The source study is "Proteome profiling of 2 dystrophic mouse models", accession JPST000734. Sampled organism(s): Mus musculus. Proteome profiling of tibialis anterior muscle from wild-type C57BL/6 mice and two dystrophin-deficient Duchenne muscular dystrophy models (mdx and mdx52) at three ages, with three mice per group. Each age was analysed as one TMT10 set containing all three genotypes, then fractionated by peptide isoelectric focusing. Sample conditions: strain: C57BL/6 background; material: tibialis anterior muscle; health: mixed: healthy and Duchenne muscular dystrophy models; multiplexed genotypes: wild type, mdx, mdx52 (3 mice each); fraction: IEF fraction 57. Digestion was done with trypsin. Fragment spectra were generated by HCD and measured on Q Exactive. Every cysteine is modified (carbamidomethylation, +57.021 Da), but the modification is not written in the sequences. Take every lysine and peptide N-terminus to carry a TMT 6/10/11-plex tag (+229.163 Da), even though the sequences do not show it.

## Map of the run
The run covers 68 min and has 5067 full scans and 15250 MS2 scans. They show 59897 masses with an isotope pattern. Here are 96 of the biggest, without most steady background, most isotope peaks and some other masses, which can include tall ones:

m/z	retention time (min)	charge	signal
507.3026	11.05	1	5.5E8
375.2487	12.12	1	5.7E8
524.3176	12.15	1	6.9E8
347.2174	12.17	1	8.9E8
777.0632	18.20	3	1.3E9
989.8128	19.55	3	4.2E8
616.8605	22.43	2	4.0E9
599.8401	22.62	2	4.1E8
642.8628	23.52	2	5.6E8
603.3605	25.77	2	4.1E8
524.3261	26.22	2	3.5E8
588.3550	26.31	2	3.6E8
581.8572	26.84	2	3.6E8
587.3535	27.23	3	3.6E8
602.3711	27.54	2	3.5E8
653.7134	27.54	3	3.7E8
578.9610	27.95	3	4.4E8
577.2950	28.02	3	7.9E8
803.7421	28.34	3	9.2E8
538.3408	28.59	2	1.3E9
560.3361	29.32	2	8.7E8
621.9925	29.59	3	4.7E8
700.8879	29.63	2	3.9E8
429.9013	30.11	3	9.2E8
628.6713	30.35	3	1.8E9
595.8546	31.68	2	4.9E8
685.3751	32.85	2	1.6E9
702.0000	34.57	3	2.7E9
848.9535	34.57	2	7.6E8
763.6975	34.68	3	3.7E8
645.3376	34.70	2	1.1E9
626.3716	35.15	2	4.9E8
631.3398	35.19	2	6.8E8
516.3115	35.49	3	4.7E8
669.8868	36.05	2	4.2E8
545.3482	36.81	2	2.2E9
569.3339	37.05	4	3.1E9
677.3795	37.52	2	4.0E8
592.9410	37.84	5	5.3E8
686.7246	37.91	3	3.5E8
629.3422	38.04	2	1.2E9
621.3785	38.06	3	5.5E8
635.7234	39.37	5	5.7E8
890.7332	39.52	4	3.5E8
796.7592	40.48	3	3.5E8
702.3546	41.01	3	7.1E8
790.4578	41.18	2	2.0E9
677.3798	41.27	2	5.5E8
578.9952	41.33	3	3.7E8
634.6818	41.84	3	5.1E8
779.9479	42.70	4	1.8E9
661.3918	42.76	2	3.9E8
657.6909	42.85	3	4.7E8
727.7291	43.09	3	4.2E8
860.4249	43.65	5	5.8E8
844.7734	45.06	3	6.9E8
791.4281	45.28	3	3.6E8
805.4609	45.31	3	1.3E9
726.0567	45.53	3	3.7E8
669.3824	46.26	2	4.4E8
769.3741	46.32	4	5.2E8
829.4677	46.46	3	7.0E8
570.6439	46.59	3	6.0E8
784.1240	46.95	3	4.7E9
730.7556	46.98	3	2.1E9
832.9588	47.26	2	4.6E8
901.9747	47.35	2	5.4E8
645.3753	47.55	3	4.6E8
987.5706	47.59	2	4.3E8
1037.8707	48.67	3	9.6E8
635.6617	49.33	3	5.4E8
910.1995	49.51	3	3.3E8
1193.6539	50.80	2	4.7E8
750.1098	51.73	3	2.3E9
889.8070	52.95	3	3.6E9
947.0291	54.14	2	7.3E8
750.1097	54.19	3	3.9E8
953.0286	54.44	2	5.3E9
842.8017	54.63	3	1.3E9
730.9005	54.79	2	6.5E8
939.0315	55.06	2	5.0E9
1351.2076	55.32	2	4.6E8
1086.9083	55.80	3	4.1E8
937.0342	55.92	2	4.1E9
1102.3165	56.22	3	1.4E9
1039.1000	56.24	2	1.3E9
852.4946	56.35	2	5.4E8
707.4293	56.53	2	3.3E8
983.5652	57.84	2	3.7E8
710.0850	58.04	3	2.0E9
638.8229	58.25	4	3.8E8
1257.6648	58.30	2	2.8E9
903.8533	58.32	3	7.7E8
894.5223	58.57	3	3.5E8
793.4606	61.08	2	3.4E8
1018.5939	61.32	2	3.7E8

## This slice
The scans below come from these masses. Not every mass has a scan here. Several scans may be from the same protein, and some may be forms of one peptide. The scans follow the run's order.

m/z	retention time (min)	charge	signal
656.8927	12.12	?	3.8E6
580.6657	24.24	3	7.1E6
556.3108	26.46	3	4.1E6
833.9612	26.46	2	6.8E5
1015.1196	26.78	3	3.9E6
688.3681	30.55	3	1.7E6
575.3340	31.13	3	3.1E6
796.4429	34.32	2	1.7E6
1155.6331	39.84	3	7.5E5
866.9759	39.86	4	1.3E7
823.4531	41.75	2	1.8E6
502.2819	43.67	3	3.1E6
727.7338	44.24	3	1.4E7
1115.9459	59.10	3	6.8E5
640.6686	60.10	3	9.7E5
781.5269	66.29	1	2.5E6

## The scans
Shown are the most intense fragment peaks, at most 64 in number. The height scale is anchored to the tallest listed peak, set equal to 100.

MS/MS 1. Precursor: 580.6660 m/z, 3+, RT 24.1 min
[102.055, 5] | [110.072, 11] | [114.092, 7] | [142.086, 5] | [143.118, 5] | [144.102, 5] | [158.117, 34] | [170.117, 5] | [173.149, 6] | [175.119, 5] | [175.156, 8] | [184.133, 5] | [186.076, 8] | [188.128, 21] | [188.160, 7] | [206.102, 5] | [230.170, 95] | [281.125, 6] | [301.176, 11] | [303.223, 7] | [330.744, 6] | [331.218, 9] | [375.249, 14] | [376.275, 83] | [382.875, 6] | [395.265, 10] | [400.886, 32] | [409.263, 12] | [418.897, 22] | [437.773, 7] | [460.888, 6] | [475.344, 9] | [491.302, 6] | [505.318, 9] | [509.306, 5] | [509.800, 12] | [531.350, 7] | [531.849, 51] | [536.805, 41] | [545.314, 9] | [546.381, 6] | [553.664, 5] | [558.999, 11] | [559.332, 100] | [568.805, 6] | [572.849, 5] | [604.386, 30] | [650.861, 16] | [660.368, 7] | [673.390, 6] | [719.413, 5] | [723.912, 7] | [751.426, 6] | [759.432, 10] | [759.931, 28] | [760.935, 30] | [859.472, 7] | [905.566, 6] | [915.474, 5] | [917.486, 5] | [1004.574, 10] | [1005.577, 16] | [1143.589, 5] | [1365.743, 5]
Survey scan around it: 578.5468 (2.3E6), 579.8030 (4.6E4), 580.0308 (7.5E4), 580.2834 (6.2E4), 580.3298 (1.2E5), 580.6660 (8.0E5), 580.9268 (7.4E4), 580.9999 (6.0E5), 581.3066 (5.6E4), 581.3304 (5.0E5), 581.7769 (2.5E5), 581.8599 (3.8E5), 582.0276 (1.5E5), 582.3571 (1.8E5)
First choice: TKEGM[+15.9949]DLDK, probability 99%
Source protein: F-box only protein 40 (Fbxo40, P62932)
Labelled peaks:
102.055  imm E
230.170  cleaved tag
303.223  a1
331.218  b1
376.275  y1
409.263  b3 2+
437.773  b4 2+
491.302  y2
559.332  precursor-CH4SO 3+
568.805  b6 2+
604.386  y3
719.413  y4
859.472  y6-CH4SO

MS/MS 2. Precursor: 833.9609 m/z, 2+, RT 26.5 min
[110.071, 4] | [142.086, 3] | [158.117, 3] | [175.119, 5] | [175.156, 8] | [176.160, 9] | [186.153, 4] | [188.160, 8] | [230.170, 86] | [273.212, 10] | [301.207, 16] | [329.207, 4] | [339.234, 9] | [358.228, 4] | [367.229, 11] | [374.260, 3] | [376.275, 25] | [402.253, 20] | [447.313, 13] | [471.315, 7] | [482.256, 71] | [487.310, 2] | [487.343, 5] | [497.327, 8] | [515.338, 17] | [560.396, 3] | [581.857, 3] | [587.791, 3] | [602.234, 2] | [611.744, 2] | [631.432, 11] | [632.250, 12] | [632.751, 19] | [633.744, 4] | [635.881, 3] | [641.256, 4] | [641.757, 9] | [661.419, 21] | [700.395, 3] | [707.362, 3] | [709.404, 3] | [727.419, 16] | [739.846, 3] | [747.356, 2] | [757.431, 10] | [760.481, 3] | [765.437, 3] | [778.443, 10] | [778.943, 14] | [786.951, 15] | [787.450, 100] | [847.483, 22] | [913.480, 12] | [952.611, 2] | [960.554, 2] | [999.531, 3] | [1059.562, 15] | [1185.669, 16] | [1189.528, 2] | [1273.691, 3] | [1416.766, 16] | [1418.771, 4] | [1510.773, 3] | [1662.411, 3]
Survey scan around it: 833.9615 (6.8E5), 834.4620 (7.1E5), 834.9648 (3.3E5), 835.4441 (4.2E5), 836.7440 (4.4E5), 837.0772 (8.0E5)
First choice: HDPQAEEALAK, probability 99%
Source protein: Cohesin subunit SA-1 (Stag1, Q9D3E6)
Labelled peaks:
110.071  imm H
230.170  cleaved tag
339.234  a1
367.229  b1
376.275  y1
447.313  y2
482.256  b2
560.396  y3
631.432  y4
707.362  b4
760.481  y5
960.554  y7
1185.669  y9

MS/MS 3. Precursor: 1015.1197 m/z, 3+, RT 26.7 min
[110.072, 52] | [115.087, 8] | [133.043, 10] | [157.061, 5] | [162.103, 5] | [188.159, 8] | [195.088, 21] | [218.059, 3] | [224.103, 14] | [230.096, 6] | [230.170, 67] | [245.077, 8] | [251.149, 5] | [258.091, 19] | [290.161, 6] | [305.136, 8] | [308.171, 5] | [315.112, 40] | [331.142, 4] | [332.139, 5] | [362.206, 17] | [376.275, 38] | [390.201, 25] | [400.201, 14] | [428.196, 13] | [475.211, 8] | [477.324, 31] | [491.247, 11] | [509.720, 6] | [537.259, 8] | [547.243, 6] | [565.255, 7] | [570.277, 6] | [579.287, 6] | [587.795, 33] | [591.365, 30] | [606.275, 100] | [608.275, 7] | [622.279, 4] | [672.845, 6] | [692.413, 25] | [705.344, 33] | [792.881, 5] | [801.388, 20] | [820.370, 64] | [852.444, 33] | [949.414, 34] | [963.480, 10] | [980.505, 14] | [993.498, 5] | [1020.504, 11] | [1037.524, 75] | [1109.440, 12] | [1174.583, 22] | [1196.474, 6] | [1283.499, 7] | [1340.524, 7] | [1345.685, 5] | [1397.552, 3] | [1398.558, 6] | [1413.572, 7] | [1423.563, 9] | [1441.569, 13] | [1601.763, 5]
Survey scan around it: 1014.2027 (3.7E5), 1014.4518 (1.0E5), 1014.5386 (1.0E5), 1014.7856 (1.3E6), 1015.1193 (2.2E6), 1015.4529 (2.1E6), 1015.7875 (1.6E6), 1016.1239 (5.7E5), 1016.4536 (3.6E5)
First choice: CTDVDECSSGTPCGLHGQCTNTK selected as M+1, probability 99%
Source protein: Latent-transforming growth factor beta-binding protein 4 (Ltbp4, Q8K4G1)
Labelled peaks:
110.072  imm H
133.043  imm C(cam)
195.088  int(HG)
218.059  int(CG)
230.096  int(PC-CO)
230.170  cleaved tag
245.077  int(DE)
251.149  int(LH)
258.091  int(PC)
308.171  int(GLH)
315.112  int(PCG)
331.142  int(CGL)
362.206  a1
376.275  y1
390.201  b1
428.196  int(PCGL)
477.324  y2
491.247  b2
565.255  int(PCGLH)
579.287  y8-NH3 2+
587.795  y8 2+
591.365  y3
606.275  b3
622.279  int(PCGLHG)
672.845  y10 2+
692.413  y4
705.344  b4
792.881  y12-NH3 2+
801.388  y12 2+
820.370  b5
852.444  y5
949.414  b6
963.480  y6-NH3
980.505  y6
1020.504  y7-NH3
1037.524  y7
1109.440  b7
1174.583  y8
1196.474  b8
1283.499  b9
1340.524  b10
1413.572  a11
1423.563  b11-H2O
1441.569  b11
1601.763  y12

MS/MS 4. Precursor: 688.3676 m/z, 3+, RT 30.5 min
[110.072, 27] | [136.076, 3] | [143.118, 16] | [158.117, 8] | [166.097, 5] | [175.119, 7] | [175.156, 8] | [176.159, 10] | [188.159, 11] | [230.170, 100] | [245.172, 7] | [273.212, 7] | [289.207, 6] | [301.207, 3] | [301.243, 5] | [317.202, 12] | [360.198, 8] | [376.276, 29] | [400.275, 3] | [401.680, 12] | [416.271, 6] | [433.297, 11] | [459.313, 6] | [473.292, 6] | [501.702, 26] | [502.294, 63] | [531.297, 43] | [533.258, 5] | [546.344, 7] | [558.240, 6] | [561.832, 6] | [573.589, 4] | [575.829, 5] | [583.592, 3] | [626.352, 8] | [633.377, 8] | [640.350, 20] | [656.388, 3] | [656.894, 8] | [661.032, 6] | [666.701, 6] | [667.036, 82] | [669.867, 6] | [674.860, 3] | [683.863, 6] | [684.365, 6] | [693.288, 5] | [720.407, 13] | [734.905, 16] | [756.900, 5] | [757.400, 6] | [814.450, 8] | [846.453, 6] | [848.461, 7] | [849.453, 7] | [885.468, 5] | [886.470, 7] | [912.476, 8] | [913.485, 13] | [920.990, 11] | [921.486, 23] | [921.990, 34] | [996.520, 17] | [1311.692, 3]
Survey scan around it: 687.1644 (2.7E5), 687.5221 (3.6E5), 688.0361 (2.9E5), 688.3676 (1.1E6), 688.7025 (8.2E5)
First choice: SVDKDFESSSM[+15.9949]K, probability 99%
Source protein: E3 ubiquitin-protein ligase RBBP6 (Rbbp6, P97868)
Labelled peaks:
230.170  cleaved tag
289.207  a1
317.202  b1
376.276  y1
416.271  b2
459.313  y2-CH4SO
502.294  b5 2+
531.297  b3
546.344  y3-CH4SO
575.829  b6 2+
633.377  y4-CH4SO
640.350  b7 2+
667.036  precursor-CH4SO 3+
674.860  b8-H2O 2+
683.863  b8 2+
684.365  b8 2+ isotope
720.407  y5-CH4SO
849.453  y6-CH4SO
996.520  y7-CH4SO

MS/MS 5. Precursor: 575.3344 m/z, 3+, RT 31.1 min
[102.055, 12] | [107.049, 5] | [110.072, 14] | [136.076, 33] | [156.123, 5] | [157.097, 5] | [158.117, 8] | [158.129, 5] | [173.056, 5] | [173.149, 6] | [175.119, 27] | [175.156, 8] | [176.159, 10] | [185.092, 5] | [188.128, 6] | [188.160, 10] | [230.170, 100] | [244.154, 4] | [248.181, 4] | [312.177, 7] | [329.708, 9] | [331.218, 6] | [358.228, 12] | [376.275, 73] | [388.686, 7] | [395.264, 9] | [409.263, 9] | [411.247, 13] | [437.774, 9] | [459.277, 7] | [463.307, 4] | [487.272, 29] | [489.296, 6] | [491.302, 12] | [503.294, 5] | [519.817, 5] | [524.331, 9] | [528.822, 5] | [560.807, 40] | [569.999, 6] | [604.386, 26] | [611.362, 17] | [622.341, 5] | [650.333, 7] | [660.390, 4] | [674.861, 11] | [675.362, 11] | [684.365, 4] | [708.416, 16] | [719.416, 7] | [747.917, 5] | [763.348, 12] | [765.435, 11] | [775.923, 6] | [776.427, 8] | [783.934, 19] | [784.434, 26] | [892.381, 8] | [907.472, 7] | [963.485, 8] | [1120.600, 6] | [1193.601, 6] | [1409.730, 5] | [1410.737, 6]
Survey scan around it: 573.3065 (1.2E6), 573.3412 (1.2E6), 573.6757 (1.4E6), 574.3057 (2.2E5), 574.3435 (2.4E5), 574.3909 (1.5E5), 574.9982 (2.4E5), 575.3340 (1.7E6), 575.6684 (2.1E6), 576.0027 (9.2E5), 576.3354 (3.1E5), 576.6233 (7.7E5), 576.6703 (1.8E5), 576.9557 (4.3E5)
Compared with scan 1, the neutral mass is about 15.99 Da lighter. The peaks in common include that scan's b1, b3 2+, b4 2+, y1, y2, y3 and y4. Moved by the same mass, divided by the ion's charge: that scan's b6 2+ to 560.807.
First choice: TKEGMDLDK, probability 99%
Source protein: F-box only protein 40 (Fbxo40, P62932)
Labelled peaks:
102.055  imm E
230.170  cleaved tag
331.218  b1
376.275  y1
409.263  b3 2+
437.774  b4 2+
491.302  y2
503.294  b5 2+
560.807  b6 2+
604.386  y3
674.861  b8 2+
675.362  b8 2+ isotope
719.416  y4
907.472  y6
1120.600  b6

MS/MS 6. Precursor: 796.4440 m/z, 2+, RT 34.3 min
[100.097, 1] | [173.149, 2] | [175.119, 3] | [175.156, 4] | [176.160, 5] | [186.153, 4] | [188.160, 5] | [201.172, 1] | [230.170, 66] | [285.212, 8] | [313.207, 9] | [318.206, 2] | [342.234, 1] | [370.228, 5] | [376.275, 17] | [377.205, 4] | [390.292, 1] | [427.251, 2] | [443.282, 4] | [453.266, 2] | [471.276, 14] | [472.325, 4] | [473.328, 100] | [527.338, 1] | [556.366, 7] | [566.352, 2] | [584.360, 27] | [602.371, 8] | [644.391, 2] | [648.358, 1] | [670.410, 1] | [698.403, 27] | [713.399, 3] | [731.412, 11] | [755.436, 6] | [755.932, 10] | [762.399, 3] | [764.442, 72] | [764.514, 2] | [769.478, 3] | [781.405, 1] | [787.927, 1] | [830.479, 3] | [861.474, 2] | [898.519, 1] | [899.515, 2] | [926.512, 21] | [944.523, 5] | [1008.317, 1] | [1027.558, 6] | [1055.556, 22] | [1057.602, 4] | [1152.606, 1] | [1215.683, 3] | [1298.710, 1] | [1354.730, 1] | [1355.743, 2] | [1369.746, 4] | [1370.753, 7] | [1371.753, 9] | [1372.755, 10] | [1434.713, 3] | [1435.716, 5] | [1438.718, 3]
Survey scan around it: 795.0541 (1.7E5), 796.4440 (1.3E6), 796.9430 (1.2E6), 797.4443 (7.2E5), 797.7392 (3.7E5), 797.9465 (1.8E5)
First choice: M[+15.9949]GTLNVEEPK, probability 99%
Source protein: Tudor domain-containing protein 3 (Tdrd3, Q91W18)
Labelled peaks:
230.170  cleaved tag
370.228  b2-CH4SO
376.275  y1
377.205  b1
471.276  b3-CH4SO
473.328  y2
584.360  y3-H2O
602.371  y3
648.358  b4
698.403  b5-CH4SO
713.399  y4-H2O
731.412  y4
762.399  b5
764.442  precursor-CH4SO 2+
787.927  precursor-NH3 2+
830.479  y5
861.474  b6
926.512  y6-H2O
944.523  y6
1055.556  b8-CH4SO
1057.602  y7
1152.606  b9-CH4SO
1215.683  y9

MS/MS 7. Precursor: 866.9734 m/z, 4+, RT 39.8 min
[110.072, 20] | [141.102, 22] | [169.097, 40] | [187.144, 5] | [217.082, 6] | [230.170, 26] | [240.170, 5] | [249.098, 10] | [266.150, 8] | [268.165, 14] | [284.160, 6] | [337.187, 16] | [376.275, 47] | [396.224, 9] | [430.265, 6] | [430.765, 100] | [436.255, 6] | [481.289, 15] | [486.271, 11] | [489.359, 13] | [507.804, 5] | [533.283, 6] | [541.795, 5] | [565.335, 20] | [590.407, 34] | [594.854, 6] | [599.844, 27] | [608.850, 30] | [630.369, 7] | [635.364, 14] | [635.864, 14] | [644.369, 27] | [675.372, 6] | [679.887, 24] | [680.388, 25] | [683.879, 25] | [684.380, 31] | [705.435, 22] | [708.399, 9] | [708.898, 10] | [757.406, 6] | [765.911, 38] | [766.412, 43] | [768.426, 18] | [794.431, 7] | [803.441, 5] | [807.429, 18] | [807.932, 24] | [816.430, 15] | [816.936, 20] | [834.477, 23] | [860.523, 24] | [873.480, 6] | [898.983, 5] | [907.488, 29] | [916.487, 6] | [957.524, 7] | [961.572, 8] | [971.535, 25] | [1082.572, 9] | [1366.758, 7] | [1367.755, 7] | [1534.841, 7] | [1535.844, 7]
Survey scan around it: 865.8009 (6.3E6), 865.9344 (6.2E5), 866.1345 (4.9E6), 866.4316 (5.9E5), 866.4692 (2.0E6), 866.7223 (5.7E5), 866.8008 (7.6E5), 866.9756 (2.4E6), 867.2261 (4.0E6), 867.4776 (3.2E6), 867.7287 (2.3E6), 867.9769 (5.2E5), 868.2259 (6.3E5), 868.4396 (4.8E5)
First choice: TKGDTPASAAGDTLSVPAPAVQHEDTIK, probability 99%
Source protein: a variant or close relative of MICOS complex subunit Mic60 (Immt, Q8CAQ8)
Labelled peaks:
110.072  imm H
141.102  int(PA-CO)
169.097  int(PA)
217.082  int(DT)
230.170  cleaved tag
266.150  int(PAP)
268.165  int(VPA)
284.160  int(SVP)
337.187  int(PAPA)
376.275  y1
396.224  int(PAVQ)
430.765  b4 2+
436.255  int(PAPAV)
481.289  b5 2+
486.271  y6 2+
489.359  y2
533.283  int(PAVQH)
565.335  b7 2+
590.407  y3
608.850  b8 2+
644.369  b9 2+
675.372  y10-NH3 2+
679.887  b10 2+
680.388  b10 2+ isotope
683.879  y10 2+
684.380  y10 2+ isotope
705.435  y4
708.399  b11 2+
708.898  b11 2+ isotope
765.911  b12 2+
766.412  b12 2+ isotope
807.429  b13-H2O 2+
807.932  b13-H2O 2+ isotope
816.430  b13 2+
816.936  b13 2+ isotope
834.477  y5
860.523  b4
907.488  b15-H2O 2+
916.487  b15 2+
961.572  b5
971.535  y6
1082.572  y7-NH3
1366.758  y10
1367.755  y10 isotope
1534.841  y12
1535.844  y12 isotope

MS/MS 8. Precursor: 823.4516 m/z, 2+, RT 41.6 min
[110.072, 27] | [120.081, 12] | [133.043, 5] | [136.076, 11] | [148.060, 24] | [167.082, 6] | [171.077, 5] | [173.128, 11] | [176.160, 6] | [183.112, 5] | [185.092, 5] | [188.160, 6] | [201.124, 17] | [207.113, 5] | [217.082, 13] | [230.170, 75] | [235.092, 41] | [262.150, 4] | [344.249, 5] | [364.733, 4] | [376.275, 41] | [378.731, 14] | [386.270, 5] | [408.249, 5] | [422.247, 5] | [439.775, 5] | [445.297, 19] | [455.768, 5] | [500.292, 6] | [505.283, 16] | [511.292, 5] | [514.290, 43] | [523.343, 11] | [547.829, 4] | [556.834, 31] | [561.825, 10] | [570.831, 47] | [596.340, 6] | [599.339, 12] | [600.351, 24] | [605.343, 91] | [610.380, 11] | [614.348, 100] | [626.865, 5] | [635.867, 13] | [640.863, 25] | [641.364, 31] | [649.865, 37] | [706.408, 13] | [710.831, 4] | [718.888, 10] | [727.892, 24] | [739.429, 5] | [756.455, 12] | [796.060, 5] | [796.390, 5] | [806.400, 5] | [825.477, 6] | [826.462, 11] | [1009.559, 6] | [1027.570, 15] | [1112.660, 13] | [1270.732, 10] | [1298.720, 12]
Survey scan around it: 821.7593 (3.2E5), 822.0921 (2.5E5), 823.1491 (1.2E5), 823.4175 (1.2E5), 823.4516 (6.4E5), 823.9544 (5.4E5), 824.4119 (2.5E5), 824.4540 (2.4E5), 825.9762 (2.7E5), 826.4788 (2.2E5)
First choice: RLQESPSLSALSE, probability 99%
Source protein: Striated muscle-specific serine/threonine-protein kinase (Speg, Q62407)
Labelled peaks:
148.060  y1
167.082  int(SP-H2O)
173.128  int(SL-CO)
183.112  int(SL-H2O)
185.092  int(SP)
201.124  int(SL)
217.082  y2-H2O
230.170  cleaved tag
235.092  y2
386.270  b1
505.283  b7-H2O 2+
514.290  b7 2+
561.825  b8-H2O 2+
570.831  b8 2+
605.343  b9-H2O 2+
610.380  b3-NH3
614.348  b9 2+
640.863  b10-H2O 2+
641.364  b10-H2O 2+ isotope
649.865  b10 2+
706.408  b11 2+
739.429  b4-NH3
756.455  b4
825.477  b5-H2O
826.462  b5-NH3
1009.559  b7-H2O
1027.570  b7
1270.732  a10
1298.720  b10

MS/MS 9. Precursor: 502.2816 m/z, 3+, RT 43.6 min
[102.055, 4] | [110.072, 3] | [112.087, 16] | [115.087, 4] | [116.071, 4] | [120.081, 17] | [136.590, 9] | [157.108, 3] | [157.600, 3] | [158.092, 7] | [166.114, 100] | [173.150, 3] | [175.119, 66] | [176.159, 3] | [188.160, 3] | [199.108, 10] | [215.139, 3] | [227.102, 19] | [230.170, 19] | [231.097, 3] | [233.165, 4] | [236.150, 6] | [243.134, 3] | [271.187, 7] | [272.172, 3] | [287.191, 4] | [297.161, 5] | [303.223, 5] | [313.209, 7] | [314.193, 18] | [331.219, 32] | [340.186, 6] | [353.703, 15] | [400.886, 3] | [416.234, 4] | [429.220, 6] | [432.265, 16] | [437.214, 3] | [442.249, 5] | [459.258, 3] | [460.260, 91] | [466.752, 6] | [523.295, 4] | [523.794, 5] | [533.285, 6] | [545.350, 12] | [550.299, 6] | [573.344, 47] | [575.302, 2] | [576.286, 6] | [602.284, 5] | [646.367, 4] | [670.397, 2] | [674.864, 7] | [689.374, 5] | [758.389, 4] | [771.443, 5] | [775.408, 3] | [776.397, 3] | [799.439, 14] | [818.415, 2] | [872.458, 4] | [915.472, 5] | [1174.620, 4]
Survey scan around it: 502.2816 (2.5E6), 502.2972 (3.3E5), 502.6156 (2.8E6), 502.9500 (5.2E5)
First choice: TELPELFDRR, probability 99%
Source protein: Tyrosine--tRNA ligase, mitochondrial (Yars2, Q8BYL4)
Labelled peaks:
102.055  imm E
112.087  imm R-NH3
120.081  imm F
157.108  y1-H2O
157.600  y2-NH3 2+
158.092  y1-NH3
166.114  y2 2+
175.119  y1
199.108  int(PE-CO)
215.139  int(EL-CO)
227.102  int(PE)
230.170  cleaved tag
243.134  int(EL)
297.161  y4 2+
303.223  a1
313.209  y2-H2O
314.193  y2-NH3
331.219  b1
340.186  int(ELP)
353.703  y5 2+
429.220  y3-NH3
432.265  a2
442.249  b2-H2O
460.260  b2
466.752  y7 2+
523.295  y8 2+
545.350  a3
573.344  b3
575.302  y4-H2O
576.286  y4-NH3
602.284  int(PELFD)
670.397  b4
689.374  y5-NH3
771.443  a5
799.439  b5
818.415  y6-NH3
915.472  y7-NH3
1174.620  b8

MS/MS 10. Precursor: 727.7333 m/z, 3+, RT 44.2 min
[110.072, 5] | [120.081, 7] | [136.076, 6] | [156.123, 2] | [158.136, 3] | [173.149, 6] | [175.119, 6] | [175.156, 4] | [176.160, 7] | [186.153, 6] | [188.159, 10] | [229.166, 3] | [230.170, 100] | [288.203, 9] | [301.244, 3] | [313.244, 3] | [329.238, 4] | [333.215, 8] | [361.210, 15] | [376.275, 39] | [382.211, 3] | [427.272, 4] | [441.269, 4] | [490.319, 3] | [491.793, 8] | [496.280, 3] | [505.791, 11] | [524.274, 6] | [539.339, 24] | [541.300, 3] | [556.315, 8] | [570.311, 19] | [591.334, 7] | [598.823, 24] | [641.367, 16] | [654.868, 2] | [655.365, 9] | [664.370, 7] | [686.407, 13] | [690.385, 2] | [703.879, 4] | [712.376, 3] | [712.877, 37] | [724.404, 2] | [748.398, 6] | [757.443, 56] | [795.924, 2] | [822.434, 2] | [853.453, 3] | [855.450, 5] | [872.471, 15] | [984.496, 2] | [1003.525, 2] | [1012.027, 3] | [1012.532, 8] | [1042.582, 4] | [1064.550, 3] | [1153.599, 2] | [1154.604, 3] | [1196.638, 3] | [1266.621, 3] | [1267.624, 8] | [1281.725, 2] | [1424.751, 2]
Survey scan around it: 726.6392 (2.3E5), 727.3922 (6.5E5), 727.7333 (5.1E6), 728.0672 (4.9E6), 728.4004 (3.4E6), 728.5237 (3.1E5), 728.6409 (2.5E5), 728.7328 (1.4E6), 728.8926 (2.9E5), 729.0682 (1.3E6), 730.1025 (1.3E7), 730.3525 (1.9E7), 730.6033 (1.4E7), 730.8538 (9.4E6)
First choice: MYKEEGLN[+0.9840]AFYK, probability 99%
Source protein: Solute carrier family 25 member 3 (Slc25a3, Q8VEM8)
Labelled peaks:
120.081  imm F
136.076  imm Y
230.170  cleaved tag
333.215  a1
361.210  b1
376.275  y1
441.269  b3 2+
496.280  a2
505.791  b4 2+
524.274  b2
539.339  y2
570.311  b5 2+
598.823  b6 2+
655.365  b7 2+
686.407  y3
703.879  b8-H2O 2+
712.877  b8 2+
748.398  b9 2+
757.443  y4
855.450  y5-NH3
872.471  y5
1042.582  y7
1153.599  y8-H2O
1154.604  y8-H2O isotope
1196.638  b6
1424.751  b8

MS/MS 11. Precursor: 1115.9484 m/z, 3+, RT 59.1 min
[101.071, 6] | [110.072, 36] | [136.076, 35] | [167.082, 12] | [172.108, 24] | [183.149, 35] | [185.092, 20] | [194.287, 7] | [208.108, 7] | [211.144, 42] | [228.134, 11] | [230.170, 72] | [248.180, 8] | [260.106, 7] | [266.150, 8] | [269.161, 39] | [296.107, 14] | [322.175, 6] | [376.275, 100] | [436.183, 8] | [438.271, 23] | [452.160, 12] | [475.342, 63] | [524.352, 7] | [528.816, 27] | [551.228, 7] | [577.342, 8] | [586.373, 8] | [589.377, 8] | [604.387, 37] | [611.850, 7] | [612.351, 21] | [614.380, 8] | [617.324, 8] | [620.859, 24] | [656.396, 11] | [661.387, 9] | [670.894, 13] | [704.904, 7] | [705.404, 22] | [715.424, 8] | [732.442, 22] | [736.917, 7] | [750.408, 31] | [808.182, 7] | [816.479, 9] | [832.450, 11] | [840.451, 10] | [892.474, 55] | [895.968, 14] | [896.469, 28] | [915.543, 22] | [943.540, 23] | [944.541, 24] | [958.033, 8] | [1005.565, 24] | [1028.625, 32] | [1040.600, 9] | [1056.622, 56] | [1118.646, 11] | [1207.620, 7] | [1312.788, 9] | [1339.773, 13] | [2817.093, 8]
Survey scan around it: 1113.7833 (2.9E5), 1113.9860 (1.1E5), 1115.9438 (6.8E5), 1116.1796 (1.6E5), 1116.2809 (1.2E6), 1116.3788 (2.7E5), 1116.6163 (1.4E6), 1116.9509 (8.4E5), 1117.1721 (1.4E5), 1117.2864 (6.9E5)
First choice: LRDETVLPSVCYQPLVQLLCQEVK, probability 99%
Source protein: Ras GTPase-activating protein 4 (Rasa4, Q6PFQ7)
Labelled peaks:
101.071  imm Q
136.076  imm Y
167.082  int(PS-H2O)
183.149  int(LP-CO)
185.092  int(PS)
211.144  int(LP)
228.134  int(VQ)
230.170  cleaved tag
260.106  int(VC)
376.275  y1
438.271  int(QPLV)
452.160  int(CYQ)
475.342  y2
528.816  b7 2+
551.228  int(VCYQ)
577.342  b8 2+
586.373  y3-H2O
604.387  y3
611.850  b9-H2O 2+
612.351  b9-NH3 2+
614.380  b3
620.859  b9 2+
661.387  b10-H2O 2+
715.424  y4-NH3
732.442  y4
750.408  b11 2+
892.474  y5
895.968  b13 2+
896.469  b13 2+ isotope
915.543  a6
943.540  b6
944.541  b6 isotope
1005.565  y6
1028.625  a7
1056.622  b7
1118.646  y7
1339.773  b10

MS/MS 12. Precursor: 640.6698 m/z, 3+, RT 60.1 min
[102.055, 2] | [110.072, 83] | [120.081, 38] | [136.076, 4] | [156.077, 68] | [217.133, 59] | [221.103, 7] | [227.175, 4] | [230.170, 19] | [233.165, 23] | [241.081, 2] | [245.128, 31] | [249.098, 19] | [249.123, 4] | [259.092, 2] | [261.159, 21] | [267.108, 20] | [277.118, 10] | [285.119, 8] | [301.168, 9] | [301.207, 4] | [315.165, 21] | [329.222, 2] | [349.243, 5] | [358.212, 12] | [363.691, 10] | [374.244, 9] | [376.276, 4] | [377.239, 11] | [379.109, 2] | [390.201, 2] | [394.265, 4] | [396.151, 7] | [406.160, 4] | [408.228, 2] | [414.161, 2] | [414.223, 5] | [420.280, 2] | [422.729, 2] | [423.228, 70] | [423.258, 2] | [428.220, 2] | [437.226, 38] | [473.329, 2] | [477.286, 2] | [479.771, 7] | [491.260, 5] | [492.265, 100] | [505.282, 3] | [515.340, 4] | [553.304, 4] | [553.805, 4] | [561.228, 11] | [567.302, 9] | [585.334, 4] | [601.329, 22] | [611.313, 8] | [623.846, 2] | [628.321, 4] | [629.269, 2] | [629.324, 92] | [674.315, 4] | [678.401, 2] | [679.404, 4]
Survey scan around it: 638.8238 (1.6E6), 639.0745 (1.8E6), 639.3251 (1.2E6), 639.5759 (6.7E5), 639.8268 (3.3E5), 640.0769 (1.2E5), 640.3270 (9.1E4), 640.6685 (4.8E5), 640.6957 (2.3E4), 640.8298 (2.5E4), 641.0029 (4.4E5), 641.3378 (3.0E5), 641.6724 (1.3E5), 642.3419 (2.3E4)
First choice: FDHPFLFIIFEEH, probability 99%
Source protein: Alpha-1-antitrypsin 1-1 (Serpina1a, P07758) (or a close relative)
Labelled peaks:
102.055  imm E
110.072  imm H
120.081  imm F
156.077  y1
217.133  int(PF-CO)
227.175  int(II)
230.170  cleaved tag
233.165  int(FL-CO)
241.081  int(EE-H2O)
245.128  int(PF)
249.123  int(FE-CO)
259.092  int(EE)
261.159  int(FL)
267.108  y2-H2O
277.118  int(FE)
285.119  y2
315.165  b3 2+
349.243  a1
358.212  int(PFL)
363.691  b4 2+
374.244  int(LFI)
377.239  b1
390.201  int(IFE)
396.151  y3-H2O
406.160  int(FEE)
408.228  int(FLF)
414.161  y3
428.220  b5-H2O 2+
437.226  b5 2+
492.265  b2
505.282  int(PFLF)
561.228  y4
567.302  b7 2+
601.329  a3
611.313  b3-H2O
623.846  b8 2+
629.324  b3
674.315  y5

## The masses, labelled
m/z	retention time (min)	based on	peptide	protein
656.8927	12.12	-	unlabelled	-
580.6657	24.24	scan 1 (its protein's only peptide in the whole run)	TKEGM[+15.9949]DLDK	Fbxo40 (rests on one peptide)
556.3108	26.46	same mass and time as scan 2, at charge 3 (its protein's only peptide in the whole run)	HDPQAEEALAK	Stag1 (rests on one peptide)
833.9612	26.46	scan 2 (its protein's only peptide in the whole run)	HDPQAEEALAK	Stag1 (rests on one peptide)
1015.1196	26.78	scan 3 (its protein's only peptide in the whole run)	CTDVDECSSGTPCGLHGQCTNTK selected as M+1	Ltbp4 (rests on one peptide)
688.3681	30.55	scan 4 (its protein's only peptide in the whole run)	SVDKDFESSSM[+15.9949]K	Rbbp6 (rests on one peptide)
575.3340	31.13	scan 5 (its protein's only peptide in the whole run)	TKEGMDLDK	Fbxo40 (rests on one peptide)
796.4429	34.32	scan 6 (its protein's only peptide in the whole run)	M[+15.9949]GTLNVEEPK	Tdrd3 (rests on one peptide)
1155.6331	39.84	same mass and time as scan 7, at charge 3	TKGDTPASAAGDTLSVPAPAVQHEDTIK	a variant or close relative of Immt
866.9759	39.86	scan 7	TKGDTPASAAGDTLSVPAPAVQHEDTIK	a variant or close relative of Immt
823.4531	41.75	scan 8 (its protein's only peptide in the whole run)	RLQESPSLSALSE	Speg (rests on one peptide)
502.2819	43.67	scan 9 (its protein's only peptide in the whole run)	TELPELFDRR	Yars2 (rests on one peptide)
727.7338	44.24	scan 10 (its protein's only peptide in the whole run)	MYKEEGLN[+0.9840]AFYK	Slc25a3 (rests on one peptide)
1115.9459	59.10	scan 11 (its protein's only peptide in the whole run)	LRDETVLPSVCYQPLVQLLCQEVK	Rasa4 (rests on one peptide)
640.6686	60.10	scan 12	FDHPFLFIIFEEH	Serpina1a (or a close relative)
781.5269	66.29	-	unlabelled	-